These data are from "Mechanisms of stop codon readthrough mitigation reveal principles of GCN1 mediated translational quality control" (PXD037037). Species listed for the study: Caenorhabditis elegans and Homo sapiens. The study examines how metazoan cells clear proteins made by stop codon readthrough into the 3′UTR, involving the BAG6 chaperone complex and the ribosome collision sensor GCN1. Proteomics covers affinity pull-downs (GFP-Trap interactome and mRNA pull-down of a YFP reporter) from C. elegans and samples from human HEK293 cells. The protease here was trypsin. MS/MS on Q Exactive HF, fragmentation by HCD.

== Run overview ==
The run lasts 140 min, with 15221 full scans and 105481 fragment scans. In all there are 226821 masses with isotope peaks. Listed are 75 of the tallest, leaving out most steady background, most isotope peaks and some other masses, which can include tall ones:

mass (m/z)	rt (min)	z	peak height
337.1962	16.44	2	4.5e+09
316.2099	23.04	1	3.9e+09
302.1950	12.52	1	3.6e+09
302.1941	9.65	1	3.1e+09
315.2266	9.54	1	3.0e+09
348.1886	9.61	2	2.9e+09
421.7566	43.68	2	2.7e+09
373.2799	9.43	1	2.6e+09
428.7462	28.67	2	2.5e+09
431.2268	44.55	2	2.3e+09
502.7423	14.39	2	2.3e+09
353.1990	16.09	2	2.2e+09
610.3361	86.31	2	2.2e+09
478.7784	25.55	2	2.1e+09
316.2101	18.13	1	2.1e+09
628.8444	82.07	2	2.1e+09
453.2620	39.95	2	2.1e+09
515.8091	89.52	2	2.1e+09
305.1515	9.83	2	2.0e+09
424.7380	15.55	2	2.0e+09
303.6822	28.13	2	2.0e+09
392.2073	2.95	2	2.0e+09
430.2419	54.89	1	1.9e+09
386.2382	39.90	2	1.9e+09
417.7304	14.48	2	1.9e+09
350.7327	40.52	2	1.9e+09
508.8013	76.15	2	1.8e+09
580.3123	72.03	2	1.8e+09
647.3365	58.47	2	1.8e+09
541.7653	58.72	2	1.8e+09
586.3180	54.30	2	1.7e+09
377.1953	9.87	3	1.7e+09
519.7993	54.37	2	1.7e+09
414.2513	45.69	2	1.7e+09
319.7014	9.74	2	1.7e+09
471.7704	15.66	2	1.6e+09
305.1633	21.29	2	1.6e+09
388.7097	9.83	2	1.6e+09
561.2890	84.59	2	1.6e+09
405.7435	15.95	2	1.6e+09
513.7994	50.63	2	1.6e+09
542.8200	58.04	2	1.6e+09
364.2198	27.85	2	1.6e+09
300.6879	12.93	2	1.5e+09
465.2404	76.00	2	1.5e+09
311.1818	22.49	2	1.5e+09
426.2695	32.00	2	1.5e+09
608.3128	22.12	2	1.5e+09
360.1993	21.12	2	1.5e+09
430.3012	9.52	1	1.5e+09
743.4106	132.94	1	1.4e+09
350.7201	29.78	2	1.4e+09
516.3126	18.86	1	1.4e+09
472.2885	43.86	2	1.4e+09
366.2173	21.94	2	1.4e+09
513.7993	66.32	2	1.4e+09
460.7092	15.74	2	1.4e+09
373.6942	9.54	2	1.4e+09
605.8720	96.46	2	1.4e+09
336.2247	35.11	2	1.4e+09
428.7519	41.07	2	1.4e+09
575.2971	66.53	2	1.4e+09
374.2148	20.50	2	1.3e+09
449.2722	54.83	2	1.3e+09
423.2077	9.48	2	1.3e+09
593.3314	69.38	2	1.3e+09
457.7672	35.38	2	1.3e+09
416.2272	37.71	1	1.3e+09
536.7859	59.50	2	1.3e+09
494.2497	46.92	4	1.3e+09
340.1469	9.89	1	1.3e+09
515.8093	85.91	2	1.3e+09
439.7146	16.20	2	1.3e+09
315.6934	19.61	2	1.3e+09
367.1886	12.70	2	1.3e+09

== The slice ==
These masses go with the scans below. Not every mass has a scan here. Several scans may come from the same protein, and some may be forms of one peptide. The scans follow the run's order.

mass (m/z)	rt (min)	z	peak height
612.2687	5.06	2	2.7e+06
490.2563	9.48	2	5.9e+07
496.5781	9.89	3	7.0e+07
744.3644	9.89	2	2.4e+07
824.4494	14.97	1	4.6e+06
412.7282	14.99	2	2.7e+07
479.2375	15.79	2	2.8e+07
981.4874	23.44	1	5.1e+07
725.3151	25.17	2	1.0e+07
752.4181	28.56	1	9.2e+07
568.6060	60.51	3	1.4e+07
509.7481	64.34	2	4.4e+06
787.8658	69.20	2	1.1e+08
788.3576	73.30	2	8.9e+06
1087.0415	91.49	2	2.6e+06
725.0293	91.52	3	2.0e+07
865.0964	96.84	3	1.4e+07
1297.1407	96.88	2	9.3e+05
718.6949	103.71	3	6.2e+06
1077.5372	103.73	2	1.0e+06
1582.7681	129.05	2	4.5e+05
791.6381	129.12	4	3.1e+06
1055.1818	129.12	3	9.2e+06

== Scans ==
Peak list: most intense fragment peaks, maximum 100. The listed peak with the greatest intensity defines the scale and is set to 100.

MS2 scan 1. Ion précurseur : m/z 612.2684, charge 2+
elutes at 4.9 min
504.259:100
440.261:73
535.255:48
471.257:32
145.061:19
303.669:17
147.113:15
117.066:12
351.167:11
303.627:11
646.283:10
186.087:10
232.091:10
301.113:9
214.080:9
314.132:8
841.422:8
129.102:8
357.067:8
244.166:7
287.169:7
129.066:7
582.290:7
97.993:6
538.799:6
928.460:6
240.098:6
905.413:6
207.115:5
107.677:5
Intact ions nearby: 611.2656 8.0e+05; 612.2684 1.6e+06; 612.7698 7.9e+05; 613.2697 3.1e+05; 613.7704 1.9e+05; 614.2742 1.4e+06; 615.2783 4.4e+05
Peak assignments:
- a2, 117.066
- y1-H2O, 129.102
- b2, 145.061
- y1, 147.113
- b3-H2O, 214.080
- b3, 232.091
- y3-CH4SO, 287.169
- b4-H2O, 301.113
- y3, 351.167
- y5-CH4SO, 471.257
- y5, 535.255
- y6-NH3, 646.283
- y9, 905.413
Match: SGSSGGQQPSGM(ox)K [99%]

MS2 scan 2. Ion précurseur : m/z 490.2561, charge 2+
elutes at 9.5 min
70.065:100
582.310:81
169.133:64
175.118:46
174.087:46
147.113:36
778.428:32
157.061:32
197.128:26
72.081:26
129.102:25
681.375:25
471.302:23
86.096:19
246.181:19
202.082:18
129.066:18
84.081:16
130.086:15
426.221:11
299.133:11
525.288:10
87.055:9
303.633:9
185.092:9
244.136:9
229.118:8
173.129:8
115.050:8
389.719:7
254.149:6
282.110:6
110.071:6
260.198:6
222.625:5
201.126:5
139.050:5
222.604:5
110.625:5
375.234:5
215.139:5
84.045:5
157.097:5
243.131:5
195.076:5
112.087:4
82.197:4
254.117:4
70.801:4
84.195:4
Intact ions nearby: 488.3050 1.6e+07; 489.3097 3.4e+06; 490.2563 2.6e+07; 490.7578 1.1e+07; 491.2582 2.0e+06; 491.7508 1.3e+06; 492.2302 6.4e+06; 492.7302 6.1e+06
Peak assignments:
- immonium P, 70.065
- immonium V, 72.081
- a1, 87.055
- immonium H, 110.071
- immonium R-NH3, 112.087
- internal-VG-CO, 129.102
- internal-VG, 157.097
- internal-PV-CO, 169.133
- a2, 174.087
- y1, 175.118
- internal-SP, 185.092
- internal-PV, 197.128
- b2, 202.082
- internal-PVG, 254.149
- b3-NH3, 282.110
- b3, 299.133
- y7^2, 389.719
- y3, 426.221
- y4, 525.288
- y5, 582.310
- y6, 681.375
- y7, 778.428
Match: NSPVGVNHR [99%]

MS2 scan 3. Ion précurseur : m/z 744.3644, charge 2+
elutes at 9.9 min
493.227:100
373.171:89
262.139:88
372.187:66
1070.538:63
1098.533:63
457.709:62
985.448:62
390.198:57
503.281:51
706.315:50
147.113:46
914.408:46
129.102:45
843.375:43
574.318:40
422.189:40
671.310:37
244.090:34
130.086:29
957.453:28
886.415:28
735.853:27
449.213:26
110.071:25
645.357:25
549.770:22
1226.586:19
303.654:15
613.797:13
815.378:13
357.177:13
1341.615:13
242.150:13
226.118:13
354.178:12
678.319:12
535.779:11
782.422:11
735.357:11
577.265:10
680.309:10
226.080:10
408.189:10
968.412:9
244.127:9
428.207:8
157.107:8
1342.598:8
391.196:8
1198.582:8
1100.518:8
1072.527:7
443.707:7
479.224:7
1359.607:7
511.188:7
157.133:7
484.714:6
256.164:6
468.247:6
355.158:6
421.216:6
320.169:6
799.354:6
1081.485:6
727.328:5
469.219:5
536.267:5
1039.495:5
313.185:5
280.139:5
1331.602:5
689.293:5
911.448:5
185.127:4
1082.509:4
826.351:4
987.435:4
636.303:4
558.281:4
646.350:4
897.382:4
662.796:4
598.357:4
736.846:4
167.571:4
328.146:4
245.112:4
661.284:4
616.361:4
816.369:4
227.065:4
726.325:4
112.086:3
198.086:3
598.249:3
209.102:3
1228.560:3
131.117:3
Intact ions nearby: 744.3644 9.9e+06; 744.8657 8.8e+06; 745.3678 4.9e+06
Peak assignments:
- immonium H, 110.071
- immonium R-NH3, 112.086
- y1-H2O, 129.102
- y1-NH3, 130.086
- y1, 147.113
- internal-AI-CO, 157.133
- internal-AI, 185.127
- internal-HA, 209.102
- internal-IQ, 242.150
- internal-QD, 244.090
- y2-H2O, 244.127
- y2-NH3, 245.112
- internal-AAI, 256.164
- y2, 262.139
- internal-HAA, 280.139
- internal-AIQ, 313.185
- b2, 320.169
- internal-IQD, 357.177
- y3-H2O, 372.187
- y3-NH3, 373.171
- y3, 390.198
- a3, 421.216
- b6^2, 422.189
- b3, 449.213
- b7^2, 457.709
- b8-NH3^2, 484.714
- b8^2, 493.227
- y4, 503.281
- b9^2, 549.770
- y5, 574.318
- b4, 577.265
- b10^2, 613.797
- y6, 645.357
- b11-NH3^2, 662.796
- b11^2, 671.310
- a5, 678.319
- b5-NH3, 689.293
- b5, 706.315
- precursor-H2O^2, 735.357
- precursor-NH3^2, 735.853
- y7, 782.422
- a6, 815.378
- b6-NH3, 826.351
- b6, 843.375
- a7, 886.415
- b7-NH3, 897.382
- y8, 911.448
- b7, 914.408
- a8, 957.453
- b8-NH3, 968.412
- b8, 985.448
- a9, 1070.538
- b9, 1098.533
- b10, 1226.586
- b11, 1341.615
Match: RYEQEHAAIQDK [99%]

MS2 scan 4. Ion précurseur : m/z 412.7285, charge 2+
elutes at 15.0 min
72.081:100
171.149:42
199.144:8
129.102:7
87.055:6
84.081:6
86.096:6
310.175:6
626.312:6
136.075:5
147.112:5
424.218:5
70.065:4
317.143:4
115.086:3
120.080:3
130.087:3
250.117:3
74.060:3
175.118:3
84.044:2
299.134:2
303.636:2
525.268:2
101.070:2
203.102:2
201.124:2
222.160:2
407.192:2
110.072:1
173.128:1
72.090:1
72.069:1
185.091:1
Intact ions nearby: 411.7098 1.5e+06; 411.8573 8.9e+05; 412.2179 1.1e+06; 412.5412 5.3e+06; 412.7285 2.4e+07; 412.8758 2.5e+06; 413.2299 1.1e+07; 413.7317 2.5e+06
Peak assignments:
- immonium V, 72.081
- immonium T, 74.060
- immonium K-NH3, 84.081
- immonium N, 87.055
- y1-H2O, 129.102
- y1-NH3, 130.087
- immonium Y, 136.075
- y1, 147.112
- a2, 171.149
- internal-VT-CO, 173.128
- internal-TT-H2O, 185.091
- b2, 199.144
- internal-VT, 201.124
- internal-TT, 203.102
- internal-TTN-H2O, 299.134
- y2, 310.175
- internal-TTN, 317.143
- y3-NH3, 407.192
- y3, 424.218
- y4, 525.268
- y5, 626.312
Match: VVTTNYK [99%]

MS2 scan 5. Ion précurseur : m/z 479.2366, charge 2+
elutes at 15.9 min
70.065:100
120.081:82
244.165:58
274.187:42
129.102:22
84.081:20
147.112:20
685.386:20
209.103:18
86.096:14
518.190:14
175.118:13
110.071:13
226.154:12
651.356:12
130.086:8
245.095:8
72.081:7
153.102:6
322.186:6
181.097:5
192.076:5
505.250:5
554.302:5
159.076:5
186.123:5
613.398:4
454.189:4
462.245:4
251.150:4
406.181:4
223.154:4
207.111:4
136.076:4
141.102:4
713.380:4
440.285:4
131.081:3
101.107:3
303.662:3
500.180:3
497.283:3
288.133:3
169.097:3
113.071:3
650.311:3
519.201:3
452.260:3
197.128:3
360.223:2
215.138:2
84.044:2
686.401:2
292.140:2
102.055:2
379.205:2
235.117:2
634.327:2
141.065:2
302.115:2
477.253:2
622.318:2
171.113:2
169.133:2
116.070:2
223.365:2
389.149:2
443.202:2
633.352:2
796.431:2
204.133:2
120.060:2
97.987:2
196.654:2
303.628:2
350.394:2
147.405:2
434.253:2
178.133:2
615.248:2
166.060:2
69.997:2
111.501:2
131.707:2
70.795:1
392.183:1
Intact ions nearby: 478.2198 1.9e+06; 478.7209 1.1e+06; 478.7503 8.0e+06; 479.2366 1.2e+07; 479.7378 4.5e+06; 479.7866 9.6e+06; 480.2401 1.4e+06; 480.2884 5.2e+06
Peak assignments:
- immonium P, 70.065
- immonium V, 72.081
- immonium E-H2O, 84.044
- immonium K-NH3, 84.081
- immonium K, 101.107
- immonium E, 102.055
- y1-H2O, 129.102
- y1-NH3, 130.086
- y1, 147.112
- b2-CH4SO, 181.097
- y2-H2O, 226.154
- y2, 244.165
- b2, 245.095
- b3, 302.115
- b4, 389.149
- y4, 440.285
- b5-CH4SO, 454.189
- b5-H2O, 500.180
- b5, 518.190
- b6, 615.248
- b7-CH4SO, 650.311
- y7, 713.380
Match: PM(ox)GSEPVPK [99%]

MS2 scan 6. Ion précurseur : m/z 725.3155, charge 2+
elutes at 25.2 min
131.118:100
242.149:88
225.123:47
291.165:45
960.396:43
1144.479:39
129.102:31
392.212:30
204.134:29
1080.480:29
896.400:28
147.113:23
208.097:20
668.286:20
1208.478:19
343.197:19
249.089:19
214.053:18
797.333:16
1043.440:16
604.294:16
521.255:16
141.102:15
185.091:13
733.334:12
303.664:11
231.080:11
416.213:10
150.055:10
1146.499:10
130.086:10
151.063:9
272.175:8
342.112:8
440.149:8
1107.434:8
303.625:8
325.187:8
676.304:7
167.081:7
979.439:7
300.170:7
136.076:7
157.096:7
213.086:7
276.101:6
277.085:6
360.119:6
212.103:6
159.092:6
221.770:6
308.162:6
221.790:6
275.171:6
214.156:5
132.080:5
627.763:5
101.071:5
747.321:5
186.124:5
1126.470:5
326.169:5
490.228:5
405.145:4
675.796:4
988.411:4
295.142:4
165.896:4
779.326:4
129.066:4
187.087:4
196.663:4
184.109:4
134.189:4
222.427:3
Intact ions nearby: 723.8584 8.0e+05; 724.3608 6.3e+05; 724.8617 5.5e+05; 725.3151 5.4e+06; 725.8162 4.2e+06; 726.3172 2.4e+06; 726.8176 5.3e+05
Peak assignments:
- immonium Q, 101.071
- y1-H2O, 129.102
- y1-NH3, 130.086
- immonium Y, 136.076
- y1, 147.113
- y2-H2O, 186.124
- y2, 204.134
- a2, 214.156
- b2-NH3, 225.123
- internal-TM(ox)-H2O, 231.080
- b2, 242.149
- internal-TM(ox), 249.089
- internal-EM(ox), 277.085
- y3, 291.165
- b3-H2O, 325.187
- b3-NH3, 326.169
- b3, 343.197
- y4, 392.212
- internal-M(ox)YE, 440.149
- b4, 490.228
- y5, 521.255
- y6-CH4SO, 604.294
- y6, 668.286
- y7-CH4SO, 733.334
- y7-H2O, 779.326
- y7, 797.333
- y8-CH4SO, 896.400
- y8, 960.396
- y9, 1107.434
- y10-CH4SO, 1144.479
- y10, 1208.478
Match: LQTM(ox)YEM(ox)ETSGK [99%]

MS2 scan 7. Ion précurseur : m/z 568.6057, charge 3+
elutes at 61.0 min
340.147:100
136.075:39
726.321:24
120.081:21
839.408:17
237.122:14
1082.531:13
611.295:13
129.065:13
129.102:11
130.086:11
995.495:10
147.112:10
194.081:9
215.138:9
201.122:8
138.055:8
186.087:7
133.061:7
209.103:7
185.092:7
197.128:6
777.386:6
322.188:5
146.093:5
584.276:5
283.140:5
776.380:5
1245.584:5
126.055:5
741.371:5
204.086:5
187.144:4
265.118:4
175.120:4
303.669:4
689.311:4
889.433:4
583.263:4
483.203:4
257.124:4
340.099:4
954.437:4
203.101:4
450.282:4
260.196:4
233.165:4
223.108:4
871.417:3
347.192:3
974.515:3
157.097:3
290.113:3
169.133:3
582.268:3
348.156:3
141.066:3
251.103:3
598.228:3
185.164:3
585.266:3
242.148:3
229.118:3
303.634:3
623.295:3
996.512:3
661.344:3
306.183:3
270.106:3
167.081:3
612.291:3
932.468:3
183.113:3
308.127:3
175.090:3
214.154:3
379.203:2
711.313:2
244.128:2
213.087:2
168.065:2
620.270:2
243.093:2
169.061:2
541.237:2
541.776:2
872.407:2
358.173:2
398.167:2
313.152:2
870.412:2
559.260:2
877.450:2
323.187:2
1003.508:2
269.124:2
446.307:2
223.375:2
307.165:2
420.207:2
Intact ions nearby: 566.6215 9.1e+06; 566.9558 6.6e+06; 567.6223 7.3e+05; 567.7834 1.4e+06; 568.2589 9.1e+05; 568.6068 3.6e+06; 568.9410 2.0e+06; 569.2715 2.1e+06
Peak assignments:
- immonium F, 120.081
- b2, 129.065
- y1-H2O, 129.102
- y1-NH3, 130.086
- immonium Y, 136.075
- y1, 147.112
- internal-SGV, 244.128
- b3, 257.124
- b4, 358.173
- y6^2, 420.207
- y4, 611.295
- y10^2, 623.295
- y5, 726.321
- y6, 839.408
- y8, 995.495
- y9, 1082.531
- y10, 1245.584
Match: AGQTTYSGVIDC(cam)FR(cit)K [80%]

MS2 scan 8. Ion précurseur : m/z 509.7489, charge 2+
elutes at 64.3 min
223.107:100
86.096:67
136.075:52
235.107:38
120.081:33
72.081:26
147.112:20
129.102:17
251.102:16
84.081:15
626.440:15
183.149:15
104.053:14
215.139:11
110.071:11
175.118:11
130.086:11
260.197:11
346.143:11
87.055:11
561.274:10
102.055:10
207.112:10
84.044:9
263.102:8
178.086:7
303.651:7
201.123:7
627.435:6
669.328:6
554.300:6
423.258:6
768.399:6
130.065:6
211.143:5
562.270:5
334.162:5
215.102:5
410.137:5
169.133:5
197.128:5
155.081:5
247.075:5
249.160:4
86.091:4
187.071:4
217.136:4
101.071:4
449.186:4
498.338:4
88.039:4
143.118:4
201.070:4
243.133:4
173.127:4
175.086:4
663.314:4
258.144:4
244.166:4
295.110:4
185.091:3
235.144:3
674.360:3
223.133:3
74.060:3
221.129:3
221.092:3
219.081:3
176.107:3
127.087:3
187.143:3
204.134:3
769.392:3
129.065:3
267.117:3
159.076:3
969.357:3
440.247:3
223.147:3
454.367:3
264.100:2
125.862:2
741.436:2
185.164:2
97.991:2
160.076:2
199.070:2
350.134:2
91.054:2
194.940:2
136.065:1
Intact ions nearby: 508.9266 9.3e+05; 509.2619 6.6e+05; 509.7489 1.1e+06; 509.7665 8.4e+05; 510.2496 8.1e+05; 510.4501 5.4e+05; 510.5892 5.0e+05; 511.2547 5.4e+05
Peak assignments:
- immonium V, 72.081
- immonium K-NH3, 84.081
- immonium L/I, 86.096
- immonium D, 88.039
- immonium M, 104.053
- y1-H2O, 129.102
- y1-NH3, 130.086
- immonium Y, 136.075
- y1, 147.112
- internal-VD, 215.102
- internal-DM-CO, 219.081
- a2, 223.107
- internal-DM, 247.075
- b2, 251.102
- y2, 260.197
- internal-MY-CO, 267.117
- internal-MY, 295.110
- internal-VDM, 346.143
- internal-DMY, 410.137
- y3, 423.258
- y4, 554.300
- y5, 669.328
- y6, 768.399
Match: SYVDMYLK [99%]

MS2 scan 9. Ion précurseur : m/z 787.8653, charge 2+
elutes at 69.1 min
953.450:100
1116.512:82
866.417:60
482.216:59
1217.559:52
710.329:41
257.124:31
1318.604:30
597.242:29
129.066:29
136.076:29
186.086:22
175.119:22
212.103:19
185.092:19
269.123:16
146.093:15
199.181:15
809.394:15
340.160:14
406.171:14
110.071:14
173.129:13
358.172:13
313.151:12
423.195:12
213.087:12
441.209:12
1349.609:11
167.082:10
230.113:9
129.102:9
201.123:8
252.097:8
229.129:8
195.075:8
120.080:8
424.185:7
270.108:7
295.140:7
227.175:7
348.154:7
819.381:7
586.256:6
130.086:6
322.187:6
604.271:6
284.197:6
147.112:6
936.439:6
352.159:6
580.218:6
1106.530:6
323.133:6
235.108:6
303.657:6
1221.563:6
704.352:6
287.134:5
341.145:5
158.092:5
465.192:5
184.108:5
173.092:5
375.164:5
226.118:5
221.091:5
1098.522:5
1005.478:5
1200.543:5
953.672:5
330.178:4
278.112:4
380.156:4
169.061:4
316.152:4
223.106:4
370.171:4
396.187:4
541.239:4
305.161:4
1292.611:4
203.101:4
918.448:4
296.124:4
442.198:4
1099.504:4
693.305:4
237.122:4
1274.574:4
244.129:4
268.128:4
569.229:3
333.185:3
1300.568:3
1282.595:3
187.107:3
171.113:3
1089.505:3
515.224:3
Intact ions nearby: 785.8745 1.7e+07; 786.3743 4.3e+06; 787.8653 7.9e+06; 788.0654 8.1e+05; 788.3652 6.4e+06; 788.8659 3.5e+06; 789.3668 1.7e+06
Peak assignments:
- immonium F, 120.080
- b2, 129.066
- immonium Y, 136.076
- y1-NH3, 158.092
- y1, 175.119
- internal-TT-H2O, 185.092
- internal-GQ, 186.086
- internal-TT, 203.101
- internal-QT-H2O, 212.103
- internal-SGV-H2O, 226.118
- a3, 229.129
- internal-QT, 230.113
- internal-SGV, 244.129
- b3, 257.124
- internal-GQT-H2O, 269.123
- internal-GQT, 287.134
- y2-NH3, 305.161
- y2, 322.187
- a4, 330.178
- b4-H2O, 340.160
- b4-NH3, 341.145
- b4, 358.172
- b5-H2O, 441.209
- y3-NH3, 465.192
- y3, 482.216
- y4-NH3, 580.218
- y4, 597.242
- b6-H2O, 604.271
- y5-NH3, 693.305
- y5, 710.329
- y6, 809.394
- y7, 866.417
- y8, 953.450
- y9, 1116.512
- y10-NH3, 1200.543
- y10, 1217.559
- y11, 1318.604
Match: AGQTTYSGVIDC(cam)FR [99%]
Further peaks fit a co-eluting peptide: ILGADTSVDLEETGR (2+, m/z 788.40): b2 227.175, b3 284.197, y3 333.185, y6 704.352, y7 819.381, y8 918.448, y9 1005.478, y10 1106.530, y11 1221.563, y13 1349.609

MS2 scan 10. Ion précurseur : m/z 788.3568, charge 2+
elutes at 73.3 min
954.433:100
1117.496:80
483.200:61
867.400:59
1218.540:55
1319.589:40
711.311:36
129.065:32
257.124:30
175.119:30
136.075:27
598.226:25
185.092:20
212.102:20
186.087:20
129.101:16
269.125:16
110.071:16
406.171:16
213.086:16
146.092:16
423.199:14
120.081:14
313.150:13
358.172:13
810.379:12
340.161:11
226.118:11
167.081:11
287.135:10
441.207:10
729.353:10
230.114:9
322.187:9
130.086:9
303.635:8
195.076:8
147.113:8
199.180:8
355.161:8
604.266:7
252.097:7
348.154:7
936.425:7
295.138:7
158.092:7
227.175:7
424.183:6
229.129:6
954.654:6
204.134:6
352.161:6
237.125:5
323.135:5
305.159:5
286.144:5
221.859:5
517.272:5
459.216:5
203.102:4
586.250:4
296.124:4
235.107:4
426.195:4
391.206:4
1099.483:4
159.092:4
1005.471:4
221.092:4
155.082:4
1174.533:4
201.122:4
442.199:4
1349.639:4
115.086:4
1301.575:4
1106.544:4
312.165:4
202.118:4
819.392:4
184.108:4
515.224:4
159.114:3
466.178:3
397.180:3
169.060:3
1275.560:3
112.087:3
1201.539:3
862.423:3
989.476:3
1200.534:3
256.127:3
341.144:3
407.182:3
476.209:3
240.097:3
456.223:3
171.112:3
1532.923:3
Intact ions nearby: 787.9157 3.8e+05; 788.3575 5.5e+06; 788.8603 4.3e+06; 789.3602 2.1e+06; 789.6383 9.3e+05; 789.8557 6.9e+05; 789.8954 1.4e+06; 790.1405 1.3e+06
Peak assignments: nothing assigned
Match: no reliable match

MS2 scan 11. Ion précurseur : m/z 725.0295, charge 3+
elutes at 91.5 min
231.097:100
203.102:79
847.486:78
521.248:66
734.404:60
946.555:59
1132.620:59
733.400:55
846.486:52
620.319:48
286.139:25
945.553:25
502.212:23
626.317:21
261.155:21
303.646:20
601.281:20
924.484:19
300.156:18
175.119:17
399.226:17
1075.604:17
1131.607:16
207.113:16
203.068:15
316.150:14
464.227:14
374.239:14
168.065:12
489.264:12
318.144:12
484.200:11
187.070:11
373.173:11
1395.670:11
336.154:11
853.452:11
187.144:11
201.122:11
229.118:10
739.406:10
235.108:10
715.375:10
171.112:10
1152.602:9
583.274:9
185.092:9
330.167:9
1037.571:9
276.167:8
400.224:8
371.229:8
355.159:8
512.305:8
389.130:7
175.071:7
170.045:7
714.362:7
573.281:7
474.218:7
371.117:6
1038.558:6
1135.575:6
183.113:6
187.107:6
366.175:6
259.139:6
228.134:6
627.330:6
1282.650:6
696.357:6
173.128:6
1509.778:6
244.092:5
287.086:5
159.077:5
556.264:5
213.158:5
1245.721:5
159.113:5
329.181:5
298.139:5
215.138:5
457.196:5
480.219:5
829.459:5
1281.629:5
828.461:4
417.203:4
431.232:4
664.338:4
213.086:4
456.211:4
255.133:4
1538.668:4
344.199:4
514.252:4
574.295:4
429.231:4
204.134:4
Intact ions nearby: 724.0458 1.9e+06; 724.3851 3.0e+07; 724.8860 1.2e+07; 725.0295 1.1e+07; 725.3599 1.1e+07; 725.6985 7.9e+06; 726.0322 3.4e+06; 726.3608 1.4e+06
Peak assignments:
- y2-NH3, 187.107
- a2, 203.102
- y2, 204.134
- b2-H2O, 213.086
- internal-IGG, 228.134
- b2, 231.097
- y3, 261.155
- internal-DIG, 286.139
- internal-EVS-H2O, 298.139
- internal-DLA, 300.156
- internal-EVS, 316.150
- internal-SFT-H2O, 318.144
- internal-TLN, 329.181
- b3, 330.167
- internal-SFT, 336.154
- internal-IHD, 366.175
- y4, 374.239
- b4, 417.203
- internal-NIHD, 480.219
- y5, 489.264
- y6, 626.317
- y7, 739.406
- y8, 853.452
- y9, 924.484
- y10, 1037.571
- y11-NH3, 1135.575
- y11, 1152.602
- y12, 1281.629
- y13, 1395.670
Match: TEVSFTLNEDLANIHDIGGK [99%]

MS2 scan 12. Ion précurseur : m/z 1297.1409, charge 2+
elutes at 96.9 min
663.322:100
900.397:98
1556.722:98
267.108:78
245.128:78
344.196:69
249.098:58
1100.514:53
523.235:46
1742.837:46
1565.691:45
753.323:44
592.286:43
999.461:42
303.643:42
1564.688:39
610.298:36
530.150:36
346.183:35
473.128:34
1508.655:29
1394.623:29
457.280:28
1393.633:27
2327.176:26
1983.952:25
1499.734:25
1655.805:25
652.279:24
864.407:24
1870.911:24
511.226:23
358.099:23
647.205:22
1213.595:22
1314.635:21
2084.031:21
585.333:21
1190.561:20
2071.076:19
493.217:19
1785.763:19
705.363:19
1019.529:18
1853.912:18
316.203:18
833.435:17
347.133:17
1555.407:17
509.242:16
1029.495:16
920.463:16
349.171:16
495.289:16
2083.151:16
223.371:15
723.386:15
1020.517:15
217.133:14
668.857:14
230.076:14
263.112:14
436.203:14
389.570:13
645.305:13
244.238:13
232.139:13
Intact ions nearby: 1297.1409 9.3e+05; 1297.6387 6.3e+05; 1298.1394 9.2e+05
Peak assignments:
- internal-PF-CO, 217.133
- internal-PF, 245.128
- b2-H2O, 249.098
- b2, 267.108
- internal-PFV, 344.196
- y3, 349.171
- y4, 436.203
- internal-PFVL, 457.280
- b4-H2O, 493.217
- b4, 511.226
- y5, 523.235
- b5-H2O, 592.286
- b5, 610.298
- y6, 652.279
- b6-H2O, 705.363
- b6, 723.386
- y7, 753.323
- b7-H2O, 833.435
- y8, 900.397
- b8-H2O, 920.463
- y9, 999.461
- b9-H2O, 1019.529
- b9-NH3, 1020.517
- y10, 1100.514
- y11, 1213.595
- y12, 1314.635
- y14, 1499.734
- y15, 1556.722
- y16, 1655.805
- y17, 1742.837
- y18, 1870.911
- y19, 1983.952
- b19, 2071.076
- y22, 2327.176
Match: EHPFVLQSVGGQTLTVFTESSSDK [99%]

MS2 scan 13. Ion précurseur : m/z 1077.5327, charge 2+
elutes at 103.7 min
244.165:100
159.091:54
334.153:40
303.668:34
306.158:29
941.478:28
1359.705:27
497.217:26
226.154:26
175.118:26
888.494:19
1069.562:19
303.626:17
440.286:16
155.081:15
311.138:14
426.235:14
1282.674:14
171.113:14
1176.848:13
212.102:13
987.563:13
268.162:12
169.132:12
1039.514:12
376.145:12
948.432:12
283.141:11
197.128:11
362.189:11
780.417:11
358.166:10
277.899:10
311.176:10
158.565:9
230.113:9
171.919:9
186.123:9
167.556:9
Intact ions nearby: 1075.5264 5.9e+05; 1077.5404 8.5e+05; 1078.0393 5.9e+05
Peak assignments:
- immonium W, 159.091
- internal-PV-CO, 169.132
- internal-PV, 197.128
- y2-H2O, 226.154
- y2, 244.165
- internal-FY-CO, 283.141
- a2, 306.158
- internal-FY, 311.138
- b2, 334.153
- y4, 440.286
- b3, 497.217
- y9, 941.478
- y10, 1069.562
- y13, 1282.674
Match: WFYIDFGGVKPMGSEPVPK [90%]

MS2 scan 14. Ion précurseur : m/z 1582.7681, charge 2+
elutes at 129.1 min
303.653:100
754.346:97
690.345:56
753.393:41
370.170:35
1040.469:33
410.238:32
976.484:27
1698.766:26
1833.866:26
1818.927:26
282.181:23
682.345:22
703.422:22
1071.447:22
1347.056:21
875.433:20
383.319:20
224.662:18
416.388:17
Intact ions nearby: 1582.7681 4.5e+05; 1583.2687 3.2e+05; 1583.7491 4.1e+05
Peak assignments:
- internal-PAI, 282.181
- b4, 370.170
- internal-PAIQ, 410.238
- b7, 682.345
- y6-CH4SO, 690.345
- b8, 753.393
- y6, 754.346
- y9, 1040.469
- y16, 1698.766
- y19-CH4SO, 1833.866
Match: SNPAIQAAIDLTAGAAGGTAC(cam)VLTGQPFDTM(ox)K isolated at M+1 [60%]

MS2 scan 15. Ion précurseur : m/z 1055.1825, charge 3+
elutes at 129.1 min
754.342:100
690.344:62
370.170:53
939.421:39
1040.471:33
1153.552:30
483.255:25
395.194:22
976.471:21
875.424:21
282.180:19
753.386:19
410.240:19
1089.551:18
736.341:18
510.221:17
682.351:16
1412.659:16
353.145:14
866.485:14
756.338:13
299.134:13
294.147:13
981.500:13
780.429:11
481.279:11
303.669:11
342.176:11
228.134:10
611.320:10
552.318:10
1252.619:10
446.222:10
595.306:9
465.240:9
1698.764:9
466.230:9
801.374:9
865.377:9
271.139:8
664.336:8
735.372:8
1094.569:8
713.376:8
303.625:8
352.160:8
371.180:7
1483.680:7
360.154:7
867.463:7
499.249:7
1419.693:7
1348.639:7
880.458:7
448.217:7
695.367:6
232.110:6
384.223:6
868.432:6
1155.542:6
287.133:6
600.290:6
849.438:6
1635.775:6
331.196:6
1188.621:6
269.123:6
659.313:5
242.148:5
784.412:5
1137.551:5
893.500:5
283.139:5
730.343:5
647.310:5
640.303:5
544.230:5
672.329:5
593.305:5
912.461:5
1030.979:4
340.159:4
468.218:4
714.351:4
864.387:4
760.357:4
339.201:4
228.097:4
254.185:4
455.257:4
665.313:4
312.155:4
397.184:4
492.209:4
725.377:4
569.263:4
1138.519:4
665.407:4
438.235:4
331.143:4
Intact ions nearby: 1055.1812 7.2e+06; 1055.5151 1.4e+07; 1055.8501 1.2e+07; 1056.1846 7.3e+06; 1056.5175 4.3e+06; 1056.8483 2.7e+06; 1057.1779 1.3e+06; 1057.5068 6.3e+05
Peak assignments:
- internal-IQ, 242.148
- internal-TGQ-H2O, 269.123
- a3, 271.139
- internal-PAI, 282.180
- internal-NPA, 283.139
- internal-TGQ, 287.133
- y2, 294.147
- b3, 299.134
- internal-AC(cam)V, 331.143
- y3-CH4SO, 331.196
- a4, 342.176
- b4-H2O, 352.160
- b4-NH3, 353.145
- internal-PFD, 360.154
- b4, 370.170
- internal-AIQA, 384.223
- y3, 395.194
- internal-PAIQ, 410.240
- y4-CH4SO, 446.222
- a5, 455.257
- b5-H2O, 465.240
- b5-NH3, 466.230
- b5, 483.255
- y4-H2O, 492.209
- y4, 510.221
- b6-H2O, 593.305
- b7-H2O, 664.336
- b7, 682.351
- y6-CH4SO, 690.344
- b8-H2O, 735.372
- b8, 753.386
- y6, 754.342
- b9-NH3, 849.438
- y7-H2O, 864.387
- y7-NH3, 865.377
- y8-CH4SO, 875.424
- y8, 939.421
- y9-CH4SO, 976.471
- b10, 981.500
- y9, 1040.471
- y10-CH4SO, 1089.551
- y10, 1153.552
- y11-CH4SO, 1188.621
- y11, 1252.619
- y12, 1412.659
- y13-CH4SO, 1419.693
- y13, 1483.680
- y16, 1698.764
Match: SNPAIQAAIDLTAGAAGGTAC(cam)VLTGQPFDTM(ox)K [99%]

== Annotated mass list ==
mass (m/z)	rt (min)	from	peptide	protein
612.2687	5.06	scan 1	SGSSGGQQPSGM(ox)K	CHCHD6
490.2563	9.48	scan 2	NSPVGVNHR	TIMM17A
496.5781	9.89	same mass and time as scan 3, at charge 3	RYEQEHAAIQDK	CHCHD6
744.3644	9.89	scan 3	RYEQEHAAIQDK	CHCHD6
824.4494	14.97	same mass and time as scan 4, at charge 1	VVTTNYK	GTF2F2
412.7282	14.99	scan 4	VVTTNYK	GTF2F2
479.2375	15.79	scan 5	PM(ox)GSEPVPK	SLC25A13
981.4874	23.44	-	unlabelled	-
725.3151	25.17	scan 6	LQTM(ox)YEM(ox)ETSGK	SLC25A15
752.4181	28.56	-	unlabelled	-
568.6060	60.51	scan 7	AGQTTYSGVIDC(cam)FR(cit)K (uncertain)	SLC25A13 (or a close relative), if the peptide is right
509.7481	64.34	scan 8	SYVDMYLK	TOP2A
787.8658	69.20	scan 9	AGQTTYSGVIDC(cam)FR	SLC25A13 (or a close relative)
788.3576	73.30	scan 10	unlabelled	-
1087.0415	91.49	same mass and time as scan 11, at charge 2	TEVSFTLNEDLANIHDIGGK	GTF2F2
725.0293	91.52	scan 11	TEVSFTLNEDLANIHDIGGK	GTF2F2
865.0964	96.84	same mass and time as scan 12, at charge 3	EHPFVLQSVGGQTLTVFTESSSDK	GTF2F2
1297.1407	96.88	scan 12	EHPFVLQSVGGQTLTVFTESSSDK	GTF2F2
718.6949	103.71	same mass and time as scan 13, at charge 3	WFYIDFGGVKPMGSEPVPK	SLC25A13
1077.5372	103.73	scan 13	WFYIDFGGVKPMGSEPVPK	SLC25A13
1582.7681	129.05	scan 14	SNPAIQAAIDLTAGAAGGTAC(cam)VLTGQPFDTM(ox)K isolated at M+1 (uncertain)	SLC25A15, if the peptide is right
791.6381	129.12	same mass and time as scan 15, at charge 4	SNPAIQAAIDLTAGAAGGTAC(cam)VLTGQPFDTM(ox)K	SLC25A15
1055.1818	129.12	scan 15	SNPAIQAAIDLTAGAAGGTAC(cam)VLTGQPFDTM(ox)K	SLC25A15

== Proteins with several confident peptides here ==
- Scans 1 and 3: 2 peptides of MICOS complex subunit MIC25 (CHCHD6, Q9BRQ6, Homo sapiens). These scans cover residues 72-84 and 89-100 of its 235 residues.
- Scans 4, 11 and 12: 3 peptides of General transcription factor IIF subunit 2 (GTF2F2, P13984, Homo sapiens). These scans cover residues 52-71, 80-103 and 148-154 of its 249 residues.
- Scans 5, 9 and 13: 3 peptides of Electrogenic aspartate/glutamate antiporter SLC25A13, mitochondrial (SLC25A13, Q9UJS0, Homo sapiens). These scans cover residues 554-567 and 606-624 of its 675 residues. 1 of the peptides could also come from a close relative. Scan 7 may belong here too.
- Scans 6 and 15: 2 peptides of Mitochondrial ornithine transporter 1 (SLC25A15, Q9Y619, Homo sapiens). These scans cover residues 3-34 and 134-145 of its 301 residues. Scan 14 may belong here too.